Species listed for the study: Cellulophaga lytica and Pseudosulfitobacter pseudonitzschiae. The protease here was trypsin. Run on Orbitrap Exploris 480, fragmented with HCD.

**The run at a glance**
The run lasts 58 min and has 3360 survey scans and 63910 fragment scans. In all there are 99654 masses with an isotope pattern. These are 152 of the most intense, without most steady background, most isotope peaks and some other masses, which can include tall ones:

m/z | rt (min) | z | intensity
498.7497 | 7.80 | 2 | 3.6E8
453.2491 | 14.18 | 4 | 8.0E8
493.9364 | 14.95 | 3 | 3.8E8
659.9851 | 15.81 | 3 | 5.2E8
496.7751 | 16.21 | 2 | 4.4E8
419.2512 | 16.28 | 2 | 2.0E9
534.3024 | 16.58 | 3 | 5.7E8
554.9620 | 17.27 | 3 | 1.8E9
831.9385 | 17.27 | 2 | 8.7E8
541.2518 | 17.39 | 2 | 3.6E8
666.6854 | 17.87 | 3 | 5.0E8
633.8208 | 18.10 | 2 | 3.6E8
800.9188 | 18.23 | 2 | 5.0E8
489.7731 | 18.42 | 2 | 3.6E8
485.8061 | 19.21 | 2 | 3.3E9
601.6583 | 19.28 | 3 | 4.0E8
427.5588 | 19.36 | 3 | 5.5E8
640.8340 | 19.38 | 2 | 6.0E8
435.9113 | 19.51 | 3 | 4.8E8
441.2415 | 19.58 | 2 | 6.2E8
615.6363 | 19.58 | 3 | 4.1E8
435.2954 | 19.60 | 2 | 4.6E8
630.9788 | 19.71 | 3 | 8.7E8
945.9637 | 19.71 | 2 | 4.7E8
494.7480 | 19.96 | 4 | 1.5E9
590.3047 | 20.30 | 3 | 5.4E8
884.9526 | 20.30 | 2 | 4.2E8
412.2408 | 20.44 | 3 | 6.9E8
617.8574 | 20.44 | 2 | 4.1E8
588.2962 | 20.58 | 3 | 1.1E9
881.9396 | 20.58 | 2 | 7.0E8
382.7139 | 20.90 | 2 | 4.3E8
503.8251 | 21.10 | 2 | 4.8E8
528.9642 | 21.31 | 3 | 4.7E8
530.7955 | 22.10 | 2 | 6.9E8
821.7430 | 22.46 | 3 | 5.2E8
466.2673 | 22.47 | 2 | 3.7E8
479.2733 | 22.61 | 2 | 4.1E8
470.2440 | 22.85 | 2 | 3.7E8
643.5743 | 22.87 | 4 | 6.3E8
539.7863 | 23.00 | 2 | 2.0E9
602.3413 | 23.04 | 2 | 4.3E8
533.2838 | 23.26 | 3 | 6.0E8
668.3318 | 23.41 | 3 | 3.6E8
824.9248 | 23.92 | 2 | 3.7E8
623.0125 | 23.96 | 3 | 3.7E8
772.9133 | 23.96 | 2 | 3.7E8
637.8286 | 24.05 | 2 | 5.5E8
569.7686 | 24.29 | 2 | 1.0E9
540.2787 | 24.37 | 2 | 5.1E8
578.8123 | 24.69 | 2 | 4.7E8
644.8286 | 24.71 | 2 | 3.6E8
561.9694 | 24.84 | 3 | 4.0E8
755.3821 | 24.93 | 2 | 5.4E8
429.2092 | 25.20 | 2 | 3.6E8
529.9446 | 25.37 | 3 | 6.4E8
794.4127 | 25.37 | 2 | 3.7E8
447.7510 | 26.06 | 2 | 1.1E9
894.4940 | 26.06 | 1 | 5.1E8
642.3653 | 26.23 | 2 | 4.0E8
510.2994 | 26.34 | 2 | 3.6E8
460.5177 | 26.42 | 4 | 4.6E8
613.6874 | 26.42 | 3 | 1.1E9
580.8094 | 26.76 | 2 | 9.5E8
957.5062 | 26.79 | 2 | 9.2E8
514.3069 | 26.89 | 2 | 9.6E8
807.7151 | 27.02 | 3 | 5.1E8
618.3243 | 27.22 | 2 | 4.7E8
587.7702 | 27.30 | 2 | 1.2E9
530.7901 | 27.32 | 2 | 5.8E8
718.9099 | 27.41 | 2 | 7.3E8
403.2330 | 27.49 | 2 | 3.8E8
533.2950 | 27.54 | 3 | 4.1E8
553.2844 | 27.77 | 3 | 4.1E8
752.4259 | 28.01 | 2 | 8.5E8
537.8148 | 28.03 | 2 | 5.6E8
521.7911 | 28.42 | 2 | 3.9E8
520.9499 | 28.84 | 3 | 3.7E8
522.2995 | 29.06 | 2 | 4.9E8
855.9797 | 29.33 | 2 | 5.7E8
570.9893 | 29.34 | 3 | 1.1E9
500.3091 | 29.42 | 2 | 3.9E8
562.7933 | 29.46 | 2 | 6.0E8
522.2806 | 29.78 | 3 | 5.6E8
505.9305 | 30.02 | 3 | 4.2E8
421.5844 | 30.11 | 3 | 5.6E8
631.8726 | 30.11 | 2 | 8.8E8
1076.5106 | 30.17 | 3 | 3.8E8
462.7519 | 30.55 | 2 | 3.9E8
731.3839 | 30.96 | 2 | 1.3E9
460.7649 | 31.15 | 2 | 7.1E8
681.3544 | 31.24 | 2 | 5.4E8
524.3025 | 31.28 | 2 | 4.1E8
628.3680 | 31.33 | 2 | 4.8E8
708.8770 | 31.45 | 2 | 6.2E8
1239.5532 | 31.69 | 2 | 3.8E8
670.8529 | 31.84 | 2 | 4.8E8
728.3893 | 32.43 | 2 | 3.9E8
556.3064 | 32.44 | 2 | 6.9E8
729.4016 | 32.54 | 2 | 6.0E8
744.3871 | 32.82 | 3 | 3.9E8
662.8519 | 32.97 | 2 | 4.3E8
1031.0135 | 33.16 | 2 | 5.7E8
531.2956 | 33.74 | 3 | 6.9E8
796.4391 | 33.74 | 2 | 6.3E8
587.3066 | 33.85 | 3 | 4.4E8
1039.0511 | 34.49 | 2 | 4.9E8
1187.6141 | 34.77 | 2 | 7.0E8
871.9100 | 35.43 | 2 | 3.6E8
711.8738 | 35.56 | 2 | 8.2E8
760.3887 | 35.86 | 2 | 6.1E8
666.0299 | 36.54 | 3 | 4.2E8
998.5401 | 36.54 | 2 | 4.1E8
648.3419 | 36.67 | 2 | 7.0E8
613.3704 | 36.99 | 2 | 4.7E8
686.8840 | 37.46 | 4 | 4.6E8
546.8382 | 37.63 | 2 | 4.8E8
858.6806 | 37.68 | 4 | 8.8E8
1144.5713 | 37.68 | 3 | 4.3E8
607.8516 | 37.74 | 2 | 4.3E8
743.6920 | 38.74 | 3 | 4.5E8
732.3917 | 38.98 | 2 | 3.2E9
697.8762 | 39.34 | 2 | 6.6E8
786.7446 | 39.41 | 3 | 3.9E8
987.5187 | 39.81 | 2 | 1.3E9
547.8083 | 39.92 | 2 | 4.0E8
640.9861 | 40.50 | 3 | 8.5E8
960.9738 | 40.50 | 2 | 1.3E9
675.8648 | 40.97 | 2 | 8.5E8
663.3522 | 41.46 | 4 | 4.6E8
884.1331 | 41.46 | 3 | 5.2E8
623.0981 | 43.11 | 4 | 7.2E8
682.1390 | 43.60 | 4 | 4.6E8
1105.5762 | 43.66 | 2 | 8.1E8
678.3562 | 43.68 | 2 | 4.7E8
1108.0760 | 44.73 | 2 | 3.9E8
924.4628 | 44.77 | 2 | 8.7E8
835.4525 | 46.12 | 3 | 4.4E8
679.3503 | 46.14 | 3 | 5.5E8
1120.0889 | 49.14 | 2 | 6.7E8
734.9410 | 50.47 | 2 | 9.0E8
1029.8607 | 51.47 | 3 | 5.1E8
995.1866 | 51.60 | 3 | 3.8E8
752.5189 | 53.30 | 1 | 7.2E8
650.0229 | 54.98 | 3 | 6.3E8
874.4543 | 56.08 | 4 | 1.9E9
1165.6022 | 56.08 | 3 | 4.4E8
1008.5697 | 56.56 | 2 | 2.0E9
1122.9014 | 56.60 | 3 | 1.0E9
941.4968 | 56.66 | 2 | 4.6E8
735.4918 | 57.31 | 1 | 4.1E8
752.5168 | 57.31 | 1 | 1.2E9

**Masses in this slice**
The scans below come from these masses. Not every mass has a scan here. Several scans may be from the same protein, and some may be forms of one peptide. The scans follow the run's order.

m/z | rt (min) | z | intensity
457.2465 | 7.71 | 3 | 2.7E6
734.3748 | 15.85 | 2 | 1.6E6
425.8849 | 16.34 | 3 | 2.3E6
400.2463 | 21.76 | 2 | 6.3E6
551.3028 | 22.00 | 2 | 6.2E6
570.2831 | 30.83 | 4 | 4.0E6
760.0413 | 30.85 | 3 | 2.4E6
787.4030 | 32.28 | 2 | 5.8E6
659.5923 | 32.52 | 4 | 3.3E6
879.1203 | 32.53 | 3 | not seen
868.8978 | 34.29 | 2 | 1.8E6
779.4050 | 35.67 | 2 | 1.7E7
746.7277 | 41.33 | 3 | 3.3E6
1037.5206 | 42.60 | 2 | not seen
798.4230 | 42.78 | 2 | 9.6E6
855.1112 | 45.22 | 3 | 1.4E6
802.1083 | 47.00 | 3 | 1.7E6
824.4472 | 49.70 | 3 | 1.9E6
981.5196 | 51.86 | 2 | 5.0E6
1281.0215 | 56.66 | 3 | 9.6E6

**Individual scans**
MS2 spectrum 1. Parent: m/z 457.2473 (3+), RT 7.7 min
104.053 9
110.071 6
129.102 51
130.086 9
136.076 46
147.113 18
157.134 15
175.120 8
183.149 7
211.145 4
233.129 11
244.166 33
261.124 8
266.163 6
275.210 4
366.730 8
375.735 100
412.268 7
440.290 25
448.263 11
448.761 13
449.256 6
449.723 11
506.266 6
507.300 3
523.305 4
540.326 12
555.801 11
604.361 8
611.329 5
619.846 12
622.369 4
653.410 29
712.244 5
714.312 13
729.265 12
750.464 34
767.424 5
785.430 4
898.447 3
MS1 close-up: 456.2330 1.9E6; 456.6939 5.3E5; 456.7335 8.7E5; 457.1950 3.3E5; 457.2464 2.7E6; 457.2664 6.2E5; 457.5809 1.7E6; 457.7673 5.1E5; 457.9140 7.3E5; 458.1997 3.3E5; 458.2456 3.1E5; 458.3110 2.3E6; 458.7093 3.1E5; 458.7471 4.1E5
Plausible peptides:
* MKVIHDKENQK [0.99]
Peak assignments:
  104.053 Imm-M
  110.071 Imm-H
  129.102 y1-H2O
  130.086 y1-NH3
  147.113 y1
  449.723 y7++
  506.266 y8++
  555.801 y9++
  611.329 y10-NH3++
  619.846 y10++
  898.447 y7

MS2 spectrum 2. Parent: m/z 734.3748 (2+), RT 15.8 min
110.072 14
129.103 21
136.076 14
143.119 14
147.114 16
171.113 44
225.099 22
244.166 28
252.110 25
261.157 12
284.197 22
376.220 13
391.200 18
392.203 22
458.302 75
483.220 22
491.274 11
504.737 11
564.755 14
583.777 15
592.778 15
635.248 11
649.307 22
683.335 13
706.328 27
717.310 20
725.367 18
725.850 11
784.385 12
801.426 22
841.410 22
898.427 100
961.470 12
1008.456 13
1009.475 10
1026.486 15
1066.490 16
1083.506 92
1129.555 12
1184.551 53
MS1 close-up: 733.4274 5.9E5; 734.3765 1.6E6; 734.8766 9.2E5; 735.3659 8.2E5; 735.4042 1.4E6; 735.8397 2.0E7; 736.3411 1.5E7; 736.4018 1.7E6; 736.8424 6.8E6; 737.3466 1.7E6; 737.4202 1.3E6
Plausible peptides:
* VALTGQGGTSGYAASK [0.99]
Peak assignments:
  129.103 y1-H2O
  136.076 Imm-Y
  143.119 a2
  147.114 y1
  171.113 b2
  284.197 b3
  376.220 y4
  504.737 y11-H2O++
  583.777 y13-H2O++
  592.778 y13++
  683.335 y7
  725.367 p-H2O++
  784.385 y8
  841.410 y9
  898.427 y10
  1026.486 y11
  1066.490 y12-NH3
  1083.506 y12
  1184.551 y13

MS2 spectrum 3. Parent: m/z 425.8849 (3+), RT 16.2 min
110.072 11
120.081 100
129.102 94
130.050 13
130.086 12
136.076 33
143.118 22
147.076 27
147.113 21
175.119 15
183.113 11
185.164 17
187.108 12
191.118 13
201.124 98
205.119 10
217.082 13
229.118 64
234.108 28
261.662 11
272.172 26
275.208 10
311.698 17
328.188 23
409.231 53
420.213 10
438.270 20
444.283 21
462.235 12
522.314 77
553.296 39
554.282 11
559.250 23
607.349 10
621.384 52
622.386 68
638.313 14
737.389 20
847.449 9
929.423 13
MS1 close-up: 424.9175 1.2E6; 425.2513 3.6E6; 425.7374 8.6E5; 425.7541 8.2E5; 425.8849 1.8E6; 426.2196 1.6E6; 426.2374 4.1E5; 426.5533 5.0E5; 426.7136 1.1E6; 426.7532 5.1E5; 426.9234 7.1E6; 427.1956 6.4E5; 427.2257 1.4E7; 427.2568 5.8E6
Plausible peptides:
* KAFDNFDYKK [0.99]
Peak assignments:
  120.081 Imm-F
  129.102 y1-H2O
  130.086 y1-NH3
  136.076 Imm-Y
  147.113 y1
  183.113 b2-NH3
  275.208 y2
  420.213 p-NH3+++
  438.270 y3
  462.235 b4
  553.296 y4
  559.250 b5-NH3
  929.423 y7
Further peaks fit a co-eluting peptide: DLVIHPR (2+, m/z 425.25): y1 175.119, b2 229.118, y2 272.172, b3 328.188, y3 409.231, y4 522.314, y5 621.384

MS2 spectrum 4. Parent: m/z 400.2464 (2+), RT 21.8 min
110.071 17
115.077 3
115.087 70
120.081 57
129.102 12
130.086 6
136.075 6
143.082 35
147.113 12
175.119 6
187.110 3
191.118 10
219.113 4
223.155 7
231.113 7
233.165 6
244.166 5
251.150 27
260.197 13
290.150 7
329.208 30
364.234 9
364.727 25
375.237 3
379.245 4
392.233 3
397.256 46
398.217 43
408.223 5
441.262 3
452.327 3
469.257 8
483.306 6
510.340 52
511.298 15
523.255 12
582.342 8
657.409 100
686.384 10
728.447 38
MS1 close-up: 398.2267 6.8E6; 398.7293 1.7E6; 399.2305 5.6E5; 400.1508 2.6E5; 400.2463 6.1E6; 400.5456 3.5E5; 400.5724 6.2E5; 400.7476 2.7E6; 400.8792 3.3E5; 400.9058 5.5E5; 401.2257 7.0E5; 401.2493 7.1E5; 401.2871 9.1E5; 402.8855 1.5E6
Plausible peptides:
* AAFLHLK [0.99]
Peak assignments:
  110.071 Imm-H
  115.087 a2
  120.081 Imm-F
  129.102 y1-H2O
  130.086 y1-NH3
  143.082 b2
  147.113 y1
  191.118 AF-CO internal
  219.113 AF internal
  223.155 LH-CO internal
  251.150 LH internal
  260.197 y2
  290.150 b3
  329.208 y5++
  364.234 LHL internal
  364.727 y6++
  379.245 y3-H2O
  397.256 y3
  398.217 FLH internal
  469.257 AFLH internal
  510.340 y4
  657.409 y5
  728.447 y6

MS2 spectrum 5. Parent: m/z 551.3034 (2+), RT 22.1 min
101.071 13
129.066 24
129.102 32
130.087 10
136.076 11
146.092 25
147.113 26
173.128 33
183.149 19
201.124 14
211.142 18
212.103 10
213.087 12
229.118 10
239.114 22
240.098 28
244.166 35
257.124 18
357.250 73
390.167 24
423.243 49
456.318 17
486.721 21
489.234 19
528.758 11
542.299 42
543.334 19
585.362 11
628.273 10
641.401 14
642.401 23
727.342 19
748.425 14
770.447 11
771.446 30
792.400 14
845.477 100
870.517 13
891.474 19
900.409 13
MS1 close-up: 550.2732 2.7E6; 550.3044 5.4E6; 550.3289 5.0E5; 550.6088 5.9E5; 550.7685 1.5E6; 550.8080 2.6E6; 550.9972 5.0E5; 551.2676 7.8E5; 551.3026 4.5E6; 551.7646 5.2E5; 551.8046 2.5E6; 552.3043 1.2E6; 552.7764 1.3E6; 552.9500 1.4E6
Plausible peptides:
* QQPYEVPIK [0.99]
Peak assignments:
  101.071 a1
  129.102 y1-H2O
  130.087 y1-NH3
  136.076 Imm-Y
  147.113 y1
  183.149 PI-CO internal
  201.124 EV-CO internal
  211.142 PI internal
  229.118 EV internal
  239.114 b2-H2O
  240.098 b2-NH3
  257.124 b2
  357.250 y3
  390.167 PYE internal
  423.243 y7++
  456.318 y4
  489.234 PYEV internal
  542.299 p-H2O++
  585.362 y5
  628.273 b5-H2O
  727.342 b6-H2O
  748.425 y6
  845.477 y7

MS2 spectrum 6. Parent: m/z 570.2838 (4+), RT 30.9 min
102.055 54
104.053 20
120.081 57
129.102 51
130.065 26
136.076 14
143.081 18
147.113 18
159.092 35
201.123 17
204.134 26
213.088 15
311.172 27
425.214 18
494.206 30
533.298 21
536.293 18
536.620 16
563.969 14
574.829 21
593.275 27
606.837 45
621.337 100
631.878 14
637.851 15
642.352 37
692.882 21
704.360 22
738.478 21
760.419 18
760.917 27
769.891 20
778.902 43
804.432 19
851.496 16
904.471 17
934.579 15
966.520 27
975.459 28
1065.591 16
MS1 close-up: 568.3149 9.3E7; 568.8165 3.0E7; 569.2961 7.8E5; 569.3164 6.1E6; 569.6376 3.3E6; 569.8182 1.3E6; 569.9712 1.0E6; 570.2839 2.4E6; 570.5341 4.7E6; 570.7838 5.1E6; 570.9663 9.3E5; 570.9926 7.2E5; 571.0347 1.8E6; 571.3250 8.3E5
Plausible peptides:
* FTMNVEGDTAFVDYKLKDGK [0.99]
Peak assignments:
  102.055 Imm-E
  104.053 Imm-M
  120.081 Imm-F
  129.102 y1-H2O
  136.076 Imm-Y
  147.113 y1
  204.134 y2
  494.206 b4
  533.298 y9++
  593.275 b5
  606.837 y10++
  642.352 y11++
  692.882 y12++
  769.891 y14-H2O++
  778.902 y14++
  851.496 y7
  966.520 y8
  1065.591 y9

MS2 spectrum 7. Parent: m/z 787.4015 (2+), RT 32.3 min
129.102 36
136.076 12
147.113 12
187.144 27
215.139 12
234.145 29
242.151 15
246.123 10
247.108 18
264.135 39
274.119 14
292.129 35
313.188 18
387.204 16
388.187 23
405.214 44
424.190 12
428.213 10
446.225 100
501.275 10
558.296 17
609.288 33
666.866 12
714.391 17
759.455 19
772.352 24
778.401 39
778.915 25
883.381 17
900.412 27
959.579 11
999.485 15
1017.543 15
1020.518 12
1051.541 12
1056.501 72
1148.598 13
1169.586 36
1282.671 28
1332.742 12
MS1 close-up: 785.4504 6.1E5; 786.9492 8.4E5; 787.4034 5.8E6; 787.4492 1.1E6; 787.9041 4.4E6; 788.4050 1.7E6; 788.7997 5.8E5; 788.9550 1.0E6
Plausible peptides:
* M(ox)YLVYSEVPTSLR [0.60]
Peak assignments:
  136.076 Imm-Y
  247.108 b2-CH4SO
  424.190 b3
  778.401 p-H2O++
  1051.541 y9

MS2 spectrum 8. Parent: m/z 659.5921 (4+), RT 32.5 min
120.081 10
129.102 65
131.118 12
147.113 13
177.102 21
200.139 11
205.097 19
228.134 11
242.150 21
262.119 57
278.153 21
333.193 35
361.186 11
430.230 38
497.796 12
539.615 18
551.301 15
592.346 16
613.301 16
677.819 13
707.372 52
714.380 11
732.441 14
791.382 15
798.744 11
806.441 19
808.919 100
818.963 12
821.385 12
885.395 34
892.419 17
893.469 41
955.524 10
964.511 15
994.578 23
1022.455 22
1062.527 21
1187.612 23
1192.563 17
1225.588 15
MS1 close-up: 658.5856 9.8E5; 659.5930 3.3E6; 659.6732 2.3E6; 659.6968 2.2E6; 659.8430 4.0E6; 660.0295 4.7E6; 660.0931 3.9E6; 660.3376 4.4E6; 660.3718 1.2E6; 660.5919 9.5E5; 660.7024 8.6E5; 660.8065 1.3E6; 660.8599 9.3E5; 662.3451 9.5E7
Plausible peptides:
* IQTGDKAGALVNIEYGLANAKDDMK [0.90]
Peak assignments:
  129.102 y1-H2O
  147.113 y1
  242.150 b2
  278.153 y2
  613.301 y11++
  677.819 y12++
  714.380 b7
  791.382 y14++
  798.744 y23+++
  821.385 y7
  892.419 y8
  955.524 b10
  1062.527 y10
  1225.588 y11
Further peaks fit a co-eluting peptide: GFGVPTLIAVHPENDPEGK (3+, m/z 659.68): b2 205.097, b3 262.119, b4 361.186, y4 430.230, y8 885.395, y9 1022.455, y11 1192.563

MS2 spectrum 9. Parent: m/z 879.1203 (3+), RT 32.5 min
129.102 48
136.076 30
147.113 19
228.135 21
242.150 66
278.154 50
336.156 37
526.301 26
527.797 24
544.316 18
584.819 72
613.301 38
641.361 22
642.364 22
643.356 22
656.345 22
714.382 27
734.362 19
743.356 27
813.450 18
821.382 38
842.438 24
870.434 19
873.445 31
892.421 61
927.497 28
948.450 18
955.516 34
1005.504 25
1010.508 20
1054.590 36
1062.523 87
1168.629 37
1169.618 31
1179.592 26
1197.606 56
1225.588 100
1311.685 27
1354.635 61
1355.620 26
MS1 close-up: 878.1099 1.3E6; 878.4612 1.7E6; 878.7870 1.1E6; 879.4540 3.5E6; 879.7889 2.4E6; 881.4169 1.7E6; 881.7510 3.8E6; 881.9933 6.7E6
Same neutral mass as scan 8, at another charge and at about the same time. Recurring here: scan 8's b10, y1, y2, y7, y8, y10, y11 and y11++.
Plausible peptides:
* IQTGDKAGALVNIEYGLANAKDDMK [0.99]
Peak assignments:
  129.102 y1-H2O
  136.076 Imm-Y
  147.113 y1
  228.135 NI internal
  242.150 b2
  278.154 y2
  527.797 b11++
  584.819 b12++
  613.301 y11++
  641.361 b13++
  714.382 b7
  734.362 y13++
  821.382 y7
  842.438 b9
  873.445 p-NH3+++
  892.421 y8
  955.516 b10
  1005.504 y9
  1054.590 b11
  1062.523 y10
  1168.629 b12
  1179.592 b23++
  1197.606 y23++
  1225.588 y11
  1354.635 y12

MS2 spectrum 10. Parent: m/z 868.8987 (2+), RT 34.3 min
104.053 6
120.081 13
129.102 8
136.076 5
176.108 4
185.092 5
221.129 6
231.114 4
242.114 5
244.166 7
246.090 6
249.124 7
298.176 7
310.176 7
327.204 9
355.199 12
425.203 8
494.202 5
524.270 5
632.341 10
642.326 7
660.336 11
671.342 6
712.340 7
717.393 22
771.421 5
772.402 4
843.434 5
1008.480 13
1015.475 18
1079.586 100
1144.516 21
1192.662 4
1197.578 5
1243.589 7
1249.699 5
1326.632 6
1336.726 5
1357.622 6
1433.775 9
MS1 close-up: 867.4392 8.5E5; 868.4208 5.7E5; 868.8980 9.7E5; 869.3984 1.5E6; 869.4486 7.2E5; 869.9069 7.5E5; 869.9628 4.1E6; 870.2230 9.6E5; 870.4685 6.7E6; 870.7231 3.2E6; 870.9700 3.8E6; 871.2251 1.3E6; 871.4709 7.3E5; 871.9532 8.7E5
Compared with scan 6, the neutral mass is about 541.32 Da lighter. Shared peaks include that scan's b4. Shifted by that mass: that scan's y7 to 310.176 (y2 here), y8 to 425.203 (y3 here), y9 to 524.270 (y4 here).
Plausible peptides:
* FTMNVEGDTAFVDYK [0.99]
Peak assignments:
  104.053 Imm-M
  120.081 Imm-F
  129.102 y1-H2O
  136.076 Imm-Y
  221.129 a2
  231.114 b2-H2O
  249.124 b2
  310.176 y2
  425.203 y3
  494.202 b4
  524.270 y4
  671.342 y5
  843.434 y7
  1015.475 y9
  1144.516 y10
  1243.589 y11
  1357.622 y12

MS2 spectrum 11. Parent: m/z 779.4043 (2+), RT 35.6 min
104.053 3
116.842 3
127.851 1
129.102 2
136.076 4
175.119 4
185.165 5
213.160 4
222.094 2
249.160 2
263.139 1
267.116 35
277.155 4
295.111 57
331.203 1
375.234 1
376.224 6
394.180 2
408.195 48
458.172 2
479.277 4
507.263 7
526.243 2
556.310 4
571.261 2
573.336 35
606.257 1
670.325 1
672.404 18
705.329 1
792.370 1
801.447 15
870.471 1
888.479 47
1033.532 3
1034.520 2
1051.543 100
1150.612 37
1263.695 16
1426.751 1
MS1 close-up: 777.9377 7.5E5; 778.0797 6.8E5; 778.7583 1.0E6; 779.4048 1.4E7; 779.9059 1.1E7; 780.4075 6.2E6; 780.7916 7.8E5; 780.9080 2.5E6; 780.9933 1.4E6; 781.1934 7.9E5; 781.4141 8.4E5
Plausible peptides:
* MYLVYSEVPTSLR [0.99]
Peak assignments:
  104.053 Imm-M
  136.076 Imm-Y
  175.119 y1
  185.165 LV-CO internal
  213.160 LV internal
  249.160 YL-CO internal
  263.139 VY internal
  267.116 a2
  277.155 YL internal
  295.111 b2
  375.234 y3
  376.224 YLV internal
  408.195 b3
  507.263 b4
  556.310 y5-NH3
  573.336 y5
  670.325 b5
  672.404 y6
  801.447 y7
  870.471 y8-H2O
  888.479 y8
  1033.532 y9-H2O
  1034.520 y9-NH3
  1051.543 y9
  1150.612 y10
  1263.695 y11
  1426.751 y12

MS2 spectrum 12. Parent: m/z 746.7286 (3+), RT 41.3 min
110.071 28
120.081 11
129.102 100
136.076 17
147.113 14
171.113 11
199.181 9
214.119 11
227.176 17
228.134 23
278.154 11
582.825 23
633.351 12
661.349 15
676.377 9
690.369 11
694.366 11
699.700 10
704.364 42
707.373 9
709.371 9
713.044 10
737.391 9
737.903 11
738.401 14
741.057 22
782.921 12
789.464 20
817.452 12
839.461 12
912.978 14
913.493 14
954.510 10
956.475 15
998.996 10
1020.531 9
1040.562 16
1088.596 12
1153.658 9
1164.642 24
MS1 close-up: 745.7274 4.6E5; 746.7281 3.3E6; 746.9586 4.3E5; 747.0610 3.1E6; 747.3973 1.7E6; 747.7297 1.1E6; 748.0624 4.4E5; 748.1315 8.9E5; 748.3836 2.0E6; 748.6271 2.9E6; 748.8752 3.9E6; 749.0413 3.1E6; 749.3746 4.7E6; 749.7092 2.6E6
Plausible peptides:
* TPNTFLAYELADLKIQTGDK [0.90]
Peak assignments:
  120.081 Imm-F
  129.102 y1-H2O
  136.076 Imm-Y
  147.113 y1
  171.113 a2
  661.349 y6
  713.044 y19+++
  738.401 y13-H2O++
  741.057 p-NH3+++
  782.921 y14++
  839.461 y15++
  912.978 y16++
  954.510 y17-H2O++
  1020.531 y18++
  1088.596 y10

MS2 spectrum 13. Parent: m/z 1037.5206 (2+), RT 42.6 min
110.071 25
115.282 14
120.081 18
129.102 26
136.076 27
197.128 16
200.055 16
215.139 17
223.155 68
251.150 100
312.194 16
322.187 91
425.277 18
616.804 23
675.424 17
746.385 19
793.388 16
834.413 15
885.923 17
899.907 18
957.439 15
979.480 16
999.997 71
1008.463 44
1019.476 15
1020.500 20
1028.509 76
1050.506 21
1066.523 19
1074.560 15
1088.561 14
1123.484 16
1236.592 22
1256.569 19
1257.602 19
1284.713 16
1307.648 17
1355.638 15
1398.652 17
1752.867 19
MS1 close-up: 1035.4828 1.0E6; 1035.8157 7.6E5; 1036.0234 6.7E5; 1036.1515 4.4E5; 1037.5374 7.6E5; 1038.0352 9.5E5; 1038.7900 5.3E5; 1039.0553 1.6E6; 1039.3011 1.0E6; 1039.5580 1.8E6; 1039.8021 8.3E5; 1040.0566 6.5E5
Plausible peptides: not identified

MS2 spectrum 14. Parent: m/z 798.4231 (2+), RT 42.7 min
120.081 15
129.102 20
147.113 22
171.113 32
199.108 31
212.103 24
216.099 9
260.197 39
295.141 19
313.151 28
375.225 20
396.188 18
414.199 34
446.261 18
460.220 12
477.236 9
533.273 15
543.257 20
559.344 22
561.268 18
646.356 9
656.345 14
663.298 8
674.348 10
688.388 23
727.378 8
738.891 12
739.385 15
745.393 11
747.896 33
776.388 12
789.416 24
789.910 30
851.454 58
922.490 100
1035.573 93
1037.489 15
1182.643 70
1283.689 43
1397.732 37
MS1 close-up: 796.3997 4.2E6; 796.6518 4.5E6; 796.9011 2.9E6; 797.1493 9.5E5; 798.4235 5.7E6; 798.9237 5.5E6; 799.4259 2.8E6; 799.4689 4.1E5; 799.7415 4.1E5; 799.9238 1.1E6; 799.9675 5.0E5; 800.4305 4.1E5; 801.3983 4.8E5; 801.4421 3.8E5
Plausible peptides:
* TPNTFLAYELADLK [0.99]
Peak assignments:
  120.081 Imm-F
  129.102 y1-H2O
  147.113 y1
  171.113 a2
  199.108 b2
  212.103 PN internal
  216.099 NT internal
  260.197 y2
  295.141 b3-H2O
  313.151 b3
  375.225 y3
  396.188 b4-H2O
  414.199 b4
  446.261 y4
  460.220 PNTF internal
  477.236 LAYE internal
  533.273 a5
  543.257 b5-H2O
  559.344 y5
  561.268 b5
  646.356 a6
  656.345 b6-H2O
  674.348 b6
  688.388 y6
  727.378 b7-H2O
  738.891 y13-H2O++
  739.385 y13-NH3++
  745.393 b7
  747.896 y13++
  789.416 p-H2O++
  789.910 p-NH3++
  851.454 y7
  922.490 y8
  1035.573 y9
  1037.489 b9
  1182.643 y10
  1283.689 y11
  1397.732 y12

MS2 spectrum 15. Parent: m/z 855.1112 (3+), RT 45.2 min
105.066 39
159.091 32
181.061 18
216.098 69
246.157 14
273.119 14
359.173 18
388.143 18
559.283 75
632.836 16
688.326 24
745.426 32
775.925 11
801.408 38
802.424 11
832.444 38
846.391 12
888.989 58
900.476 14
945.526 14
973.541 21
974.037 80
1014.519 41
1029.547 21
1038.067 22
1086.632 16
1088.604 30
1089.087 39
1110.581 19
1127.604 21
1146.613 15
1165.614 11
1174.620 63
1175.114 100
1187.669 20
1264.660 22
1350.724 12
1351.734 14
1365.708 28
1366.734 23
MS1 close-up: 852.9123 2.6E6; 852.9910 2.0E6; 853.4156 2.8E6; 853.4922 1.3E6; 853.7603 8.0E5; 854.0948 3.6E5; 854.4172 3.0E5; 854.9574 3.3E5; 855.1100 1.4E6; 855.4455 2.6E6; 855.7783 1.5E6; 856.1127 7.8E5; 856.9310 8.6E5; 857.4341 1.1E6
Plausible peptides:
* SQGDTQGIINAITHLNVLEPSEAR [0.99]
Peak assignments:
  216.098 b2
  246.157 y2
  273.119 b3
  388.143 b4
  559.283 y5
  632.836 y11++
  688.326 y6
  801.408 y7
  832.444 y15++
  888.989 y16++
  900.476 y8
  945.526 y17++
  974.037 y18++
  1014.519 y9
  1029.547 y19-NH3++
  1038.067 y19++
  1088.604 y20++
  1110.581 y10-NH3
  1127.604 y10
  1165.614 y22-H2O++
  1174.620 y22++
  1175.114 y22++ isotope
  1264.660 y11
  1365.708 y12

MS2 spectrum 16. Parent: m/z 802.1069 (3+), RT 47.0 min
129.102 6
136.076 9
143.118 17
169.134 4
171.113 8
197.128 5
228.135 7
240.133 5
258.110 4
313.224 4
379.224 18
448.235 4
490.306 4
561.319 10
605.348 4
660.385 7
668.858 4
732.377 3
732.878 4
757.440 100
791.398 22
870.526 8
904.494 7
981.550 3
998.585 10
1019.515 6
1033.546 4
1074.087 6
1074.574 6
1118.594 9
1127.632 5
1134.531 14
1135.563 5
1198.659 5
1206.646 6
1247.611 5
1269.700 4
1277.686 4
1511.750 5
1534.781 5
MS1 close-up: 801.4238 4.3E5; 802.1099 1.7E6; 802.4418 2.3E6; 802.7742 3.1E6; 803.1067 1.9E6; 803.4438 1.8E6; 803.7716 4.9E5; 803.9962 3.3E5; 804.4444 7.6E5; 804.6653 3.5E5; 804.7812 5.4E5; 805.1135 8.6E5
Plausible peptides:
* GSIGETIVQHLAAEGAIPVIVC[+71.0371]R [0.90]
Peak assignments:
  143.118 IG-CO internal
  169.134 PV-CO internal
  171.113 IG internal
  197.128 PV internal
  228.135 VQ internal
  240.133 b3-H2O
  258.110 AEG internal
  379.224 y6++
  448.235 y3
  561.319 y4
  660.385 y5
  732.377 b15++
  732.878 b15++ isotope
  757.440 y6
  870.526 y7
  981.550 y9-NH3
  998.585 y9
  1074.087 y20++
  1118.594 b11-NH3
  1127.632 y10
  1198.659 y11
  1206.646 b12
  1269.700 y12
  1277.686 b13
  1534.781 b16

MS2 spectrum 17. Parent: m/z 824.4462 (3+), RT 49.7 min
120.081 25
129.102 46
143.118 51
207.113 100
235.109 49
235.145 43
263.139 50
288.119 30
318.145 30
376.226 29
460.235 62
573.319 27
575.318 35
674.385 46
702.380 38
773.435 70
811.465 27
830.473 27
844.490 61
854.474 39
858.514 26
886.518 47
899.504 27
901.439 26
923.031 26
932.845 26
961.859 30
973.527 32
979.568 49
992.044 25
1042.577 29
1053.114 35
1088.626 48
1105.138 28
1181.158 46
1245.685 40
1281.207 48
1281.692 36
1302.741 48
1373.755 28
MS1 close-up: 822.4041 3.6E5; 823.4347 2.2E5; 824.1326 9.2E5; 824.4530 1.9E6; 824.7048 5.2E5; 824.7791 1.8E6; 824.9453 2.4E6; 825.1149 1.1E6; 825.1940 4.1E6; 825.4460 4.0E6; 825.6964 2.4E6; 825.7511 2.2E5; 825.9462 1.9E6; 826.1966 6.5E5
Plausible peptides: unidentified

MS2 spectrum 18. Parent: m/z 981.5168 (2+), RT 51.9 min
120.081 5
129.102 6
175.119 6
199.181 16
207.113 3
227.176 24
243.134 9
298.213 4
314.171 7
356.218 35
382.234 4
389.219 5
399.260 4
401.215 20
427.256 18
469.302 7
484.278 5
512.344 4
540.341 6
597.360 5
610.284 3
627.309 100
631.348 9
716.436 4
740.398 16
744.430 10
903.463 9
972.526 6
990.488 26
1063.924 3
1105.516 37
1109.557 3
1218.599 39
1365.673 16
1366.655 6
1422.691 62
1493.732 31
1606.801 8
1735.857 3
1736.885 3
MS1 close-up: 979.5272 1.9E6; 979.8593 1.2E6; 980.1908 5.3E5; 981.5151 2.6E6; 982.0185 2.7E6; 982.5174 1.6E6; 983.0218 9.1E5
Plausible peptides:
* LAM(ox)DRTERVFVIEPNR [0.25]
* TIITELEAYGGDLADKPR [0.20]
More than one peptide fits the precursor and some of the fragments.
Peak assignments for the first candidate:
  120.081 Imm-F
  175.119 y1
  972.526 p-H2O++
  1218.599 b10-NH3

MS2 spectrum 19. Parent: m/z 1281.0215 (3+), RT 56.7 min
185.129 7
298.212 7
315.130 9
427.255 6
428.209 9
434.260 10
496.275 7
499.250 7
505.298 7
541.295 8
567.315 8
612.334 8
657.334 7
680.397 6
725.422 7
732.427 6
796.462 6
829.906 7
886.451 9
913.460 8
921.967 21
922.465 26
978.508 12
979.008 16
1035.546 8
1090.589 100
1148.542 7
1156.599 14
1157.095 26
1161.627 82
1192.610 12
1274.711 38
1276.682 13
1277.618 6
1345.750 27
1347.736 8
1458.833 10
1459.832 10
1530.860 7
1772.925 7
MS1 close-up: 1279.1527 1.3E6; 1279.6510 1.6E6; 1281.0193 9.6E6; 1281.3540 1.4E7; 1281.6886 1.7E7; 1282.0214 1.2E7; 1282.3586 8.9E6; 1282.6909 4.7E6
Plausible peptides:
* ALIEYNNDQSKPDVALALINEALAIAPNFNLASLSK [0.99]
Peak assignments:
  185.129 b2
  298.212 b3
  315.130 NEA internal
  427.255 b4
  434.260 y4
  496.275 PDVAL internal
  505.298 y5
  567.315 PDVALA internal
  657.334 PNFNLA internal
  732.427 y7
  829.906 b15++
  886.451 b16++
  913.460 b17-NH3++
  921.967 b17++
  922.465 b17++ isotope
  978.508 b18++
  979.008 b18++ isotope
  1090.589 y10
  1156.599 b21++
  1157.095 b21++ isotope
  1161.627 y11
  1274.711 y12
  1345.750 y13
  1458.833 y14
  1459.832 y14 isotope

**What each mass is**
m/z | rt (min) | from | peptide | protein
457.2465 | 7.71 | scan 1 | MKVIHDKENQK | N-acetyltransferase domain-containing protein (F0RDZ2)
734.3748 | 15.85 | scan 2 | VALTGQGGTSGYAASK | 3-oxoacyl-(Acyl-carrier-protein) reductase (F0RIC6)
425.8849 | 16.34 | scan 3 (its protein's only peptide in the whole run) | KAFDNFDYKK | DNA-3-methyladenine glycosylase I (F0RDH8) (rests on one peptide)
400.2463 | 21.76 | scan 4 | AAFLHLK | Tetratricopeptide repeat protein (F0R9R3)
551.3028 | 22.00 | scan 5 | QQPYEVPIK | Tetratricopeptide repeat protein (F0R9R3)
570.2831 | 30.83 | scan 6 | FTMNVEGDTAFVDYKLKDGK | N-acetyltransferase domain-containing protein (F0RDZ2)
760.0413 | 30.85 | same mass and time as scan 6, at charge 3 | FTMNVEGDTAFVDYKLKDGK | N-acetyltransferase domain-containing protein (F0RDZ2)
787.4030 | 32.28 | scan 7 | M(ox)YLVYSEVPTSLR (uncertain) | N-acetyltransferase domain-containing protein (F0RDZ2), if the peptide is right
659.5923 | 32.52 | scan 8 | IQTGDKAGALVNIEYGLANAKDDMK | Tetratricopeptide repeat protein (F0R9R3)
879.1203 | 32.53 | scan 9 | IQTGDKAGALVNIEYGLANAKDDMK | Tetratricopeptide repeat protein (F0R9R3)
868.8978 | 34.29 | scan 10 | FTMNVEGDTAFVDYK | N-acetyltransferase domain-containing protein (F0RDZ2)
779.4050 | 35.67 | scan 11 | MYLVYSEVPTSLR | N-acetyltransferase domain-containing protein (F0RDZ2)
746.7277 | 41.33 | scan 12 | TPNTFLAYELADLKIQTGDK | Tetratricopeptide repeat protein (F0R9R3)
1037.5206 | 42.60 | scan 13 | not assigned | -
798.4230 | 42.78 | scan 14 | TPNTFLAYELADLK | Tetratricopeptide repeat protein (F0R9R3)
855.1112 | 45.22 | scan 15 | SQGDTQGIINAITHLNVLEPSEAR | Tetratricopeptide repeat protein (F0R9R3)
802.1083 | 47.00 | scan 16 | GSIGETIVQHLAAEGAIPVIVC[+71.0371]R | 3-oxoacyl-(Acyl-carrier-protein) reductase (F0RIC6)
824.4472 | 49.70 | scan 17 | not assigned | -
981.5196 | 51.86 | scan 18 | LAM(ox)DRTERVFVIEPNR (only a guess) | -
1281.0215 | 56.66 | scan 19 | ALIEYNNDQSKPDVALALINEALAIAPNFNLASLSK | Tetratricopeptide repeat protein (F0R9R3)

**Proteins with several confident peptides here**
- Scans 1, 6, 10 and 11: 4 peptides of N-acetyltransferase domain-containing protein (Celly_3130, F0RDZ2). These scans cover residues 1-44 of its 91 residues. Scan 7 may belong here too.
- Scans 2 and 16: 2 peptides of 3-oxoacyl-(Acyl-carrier-protein) reductase (Celly_0417, F0RIC6). These scans cover residues 20-42 and 145-160 of its 263 residues.
- Scans 4, 5, 8, 9, 12, 14, 15 and 19: 7 peptides of Tetratricopeptide repeat protein (Celly_1571, F0R9R3). These scans cover residues 37-60, 121-159 and 166-217 of its 232 residues.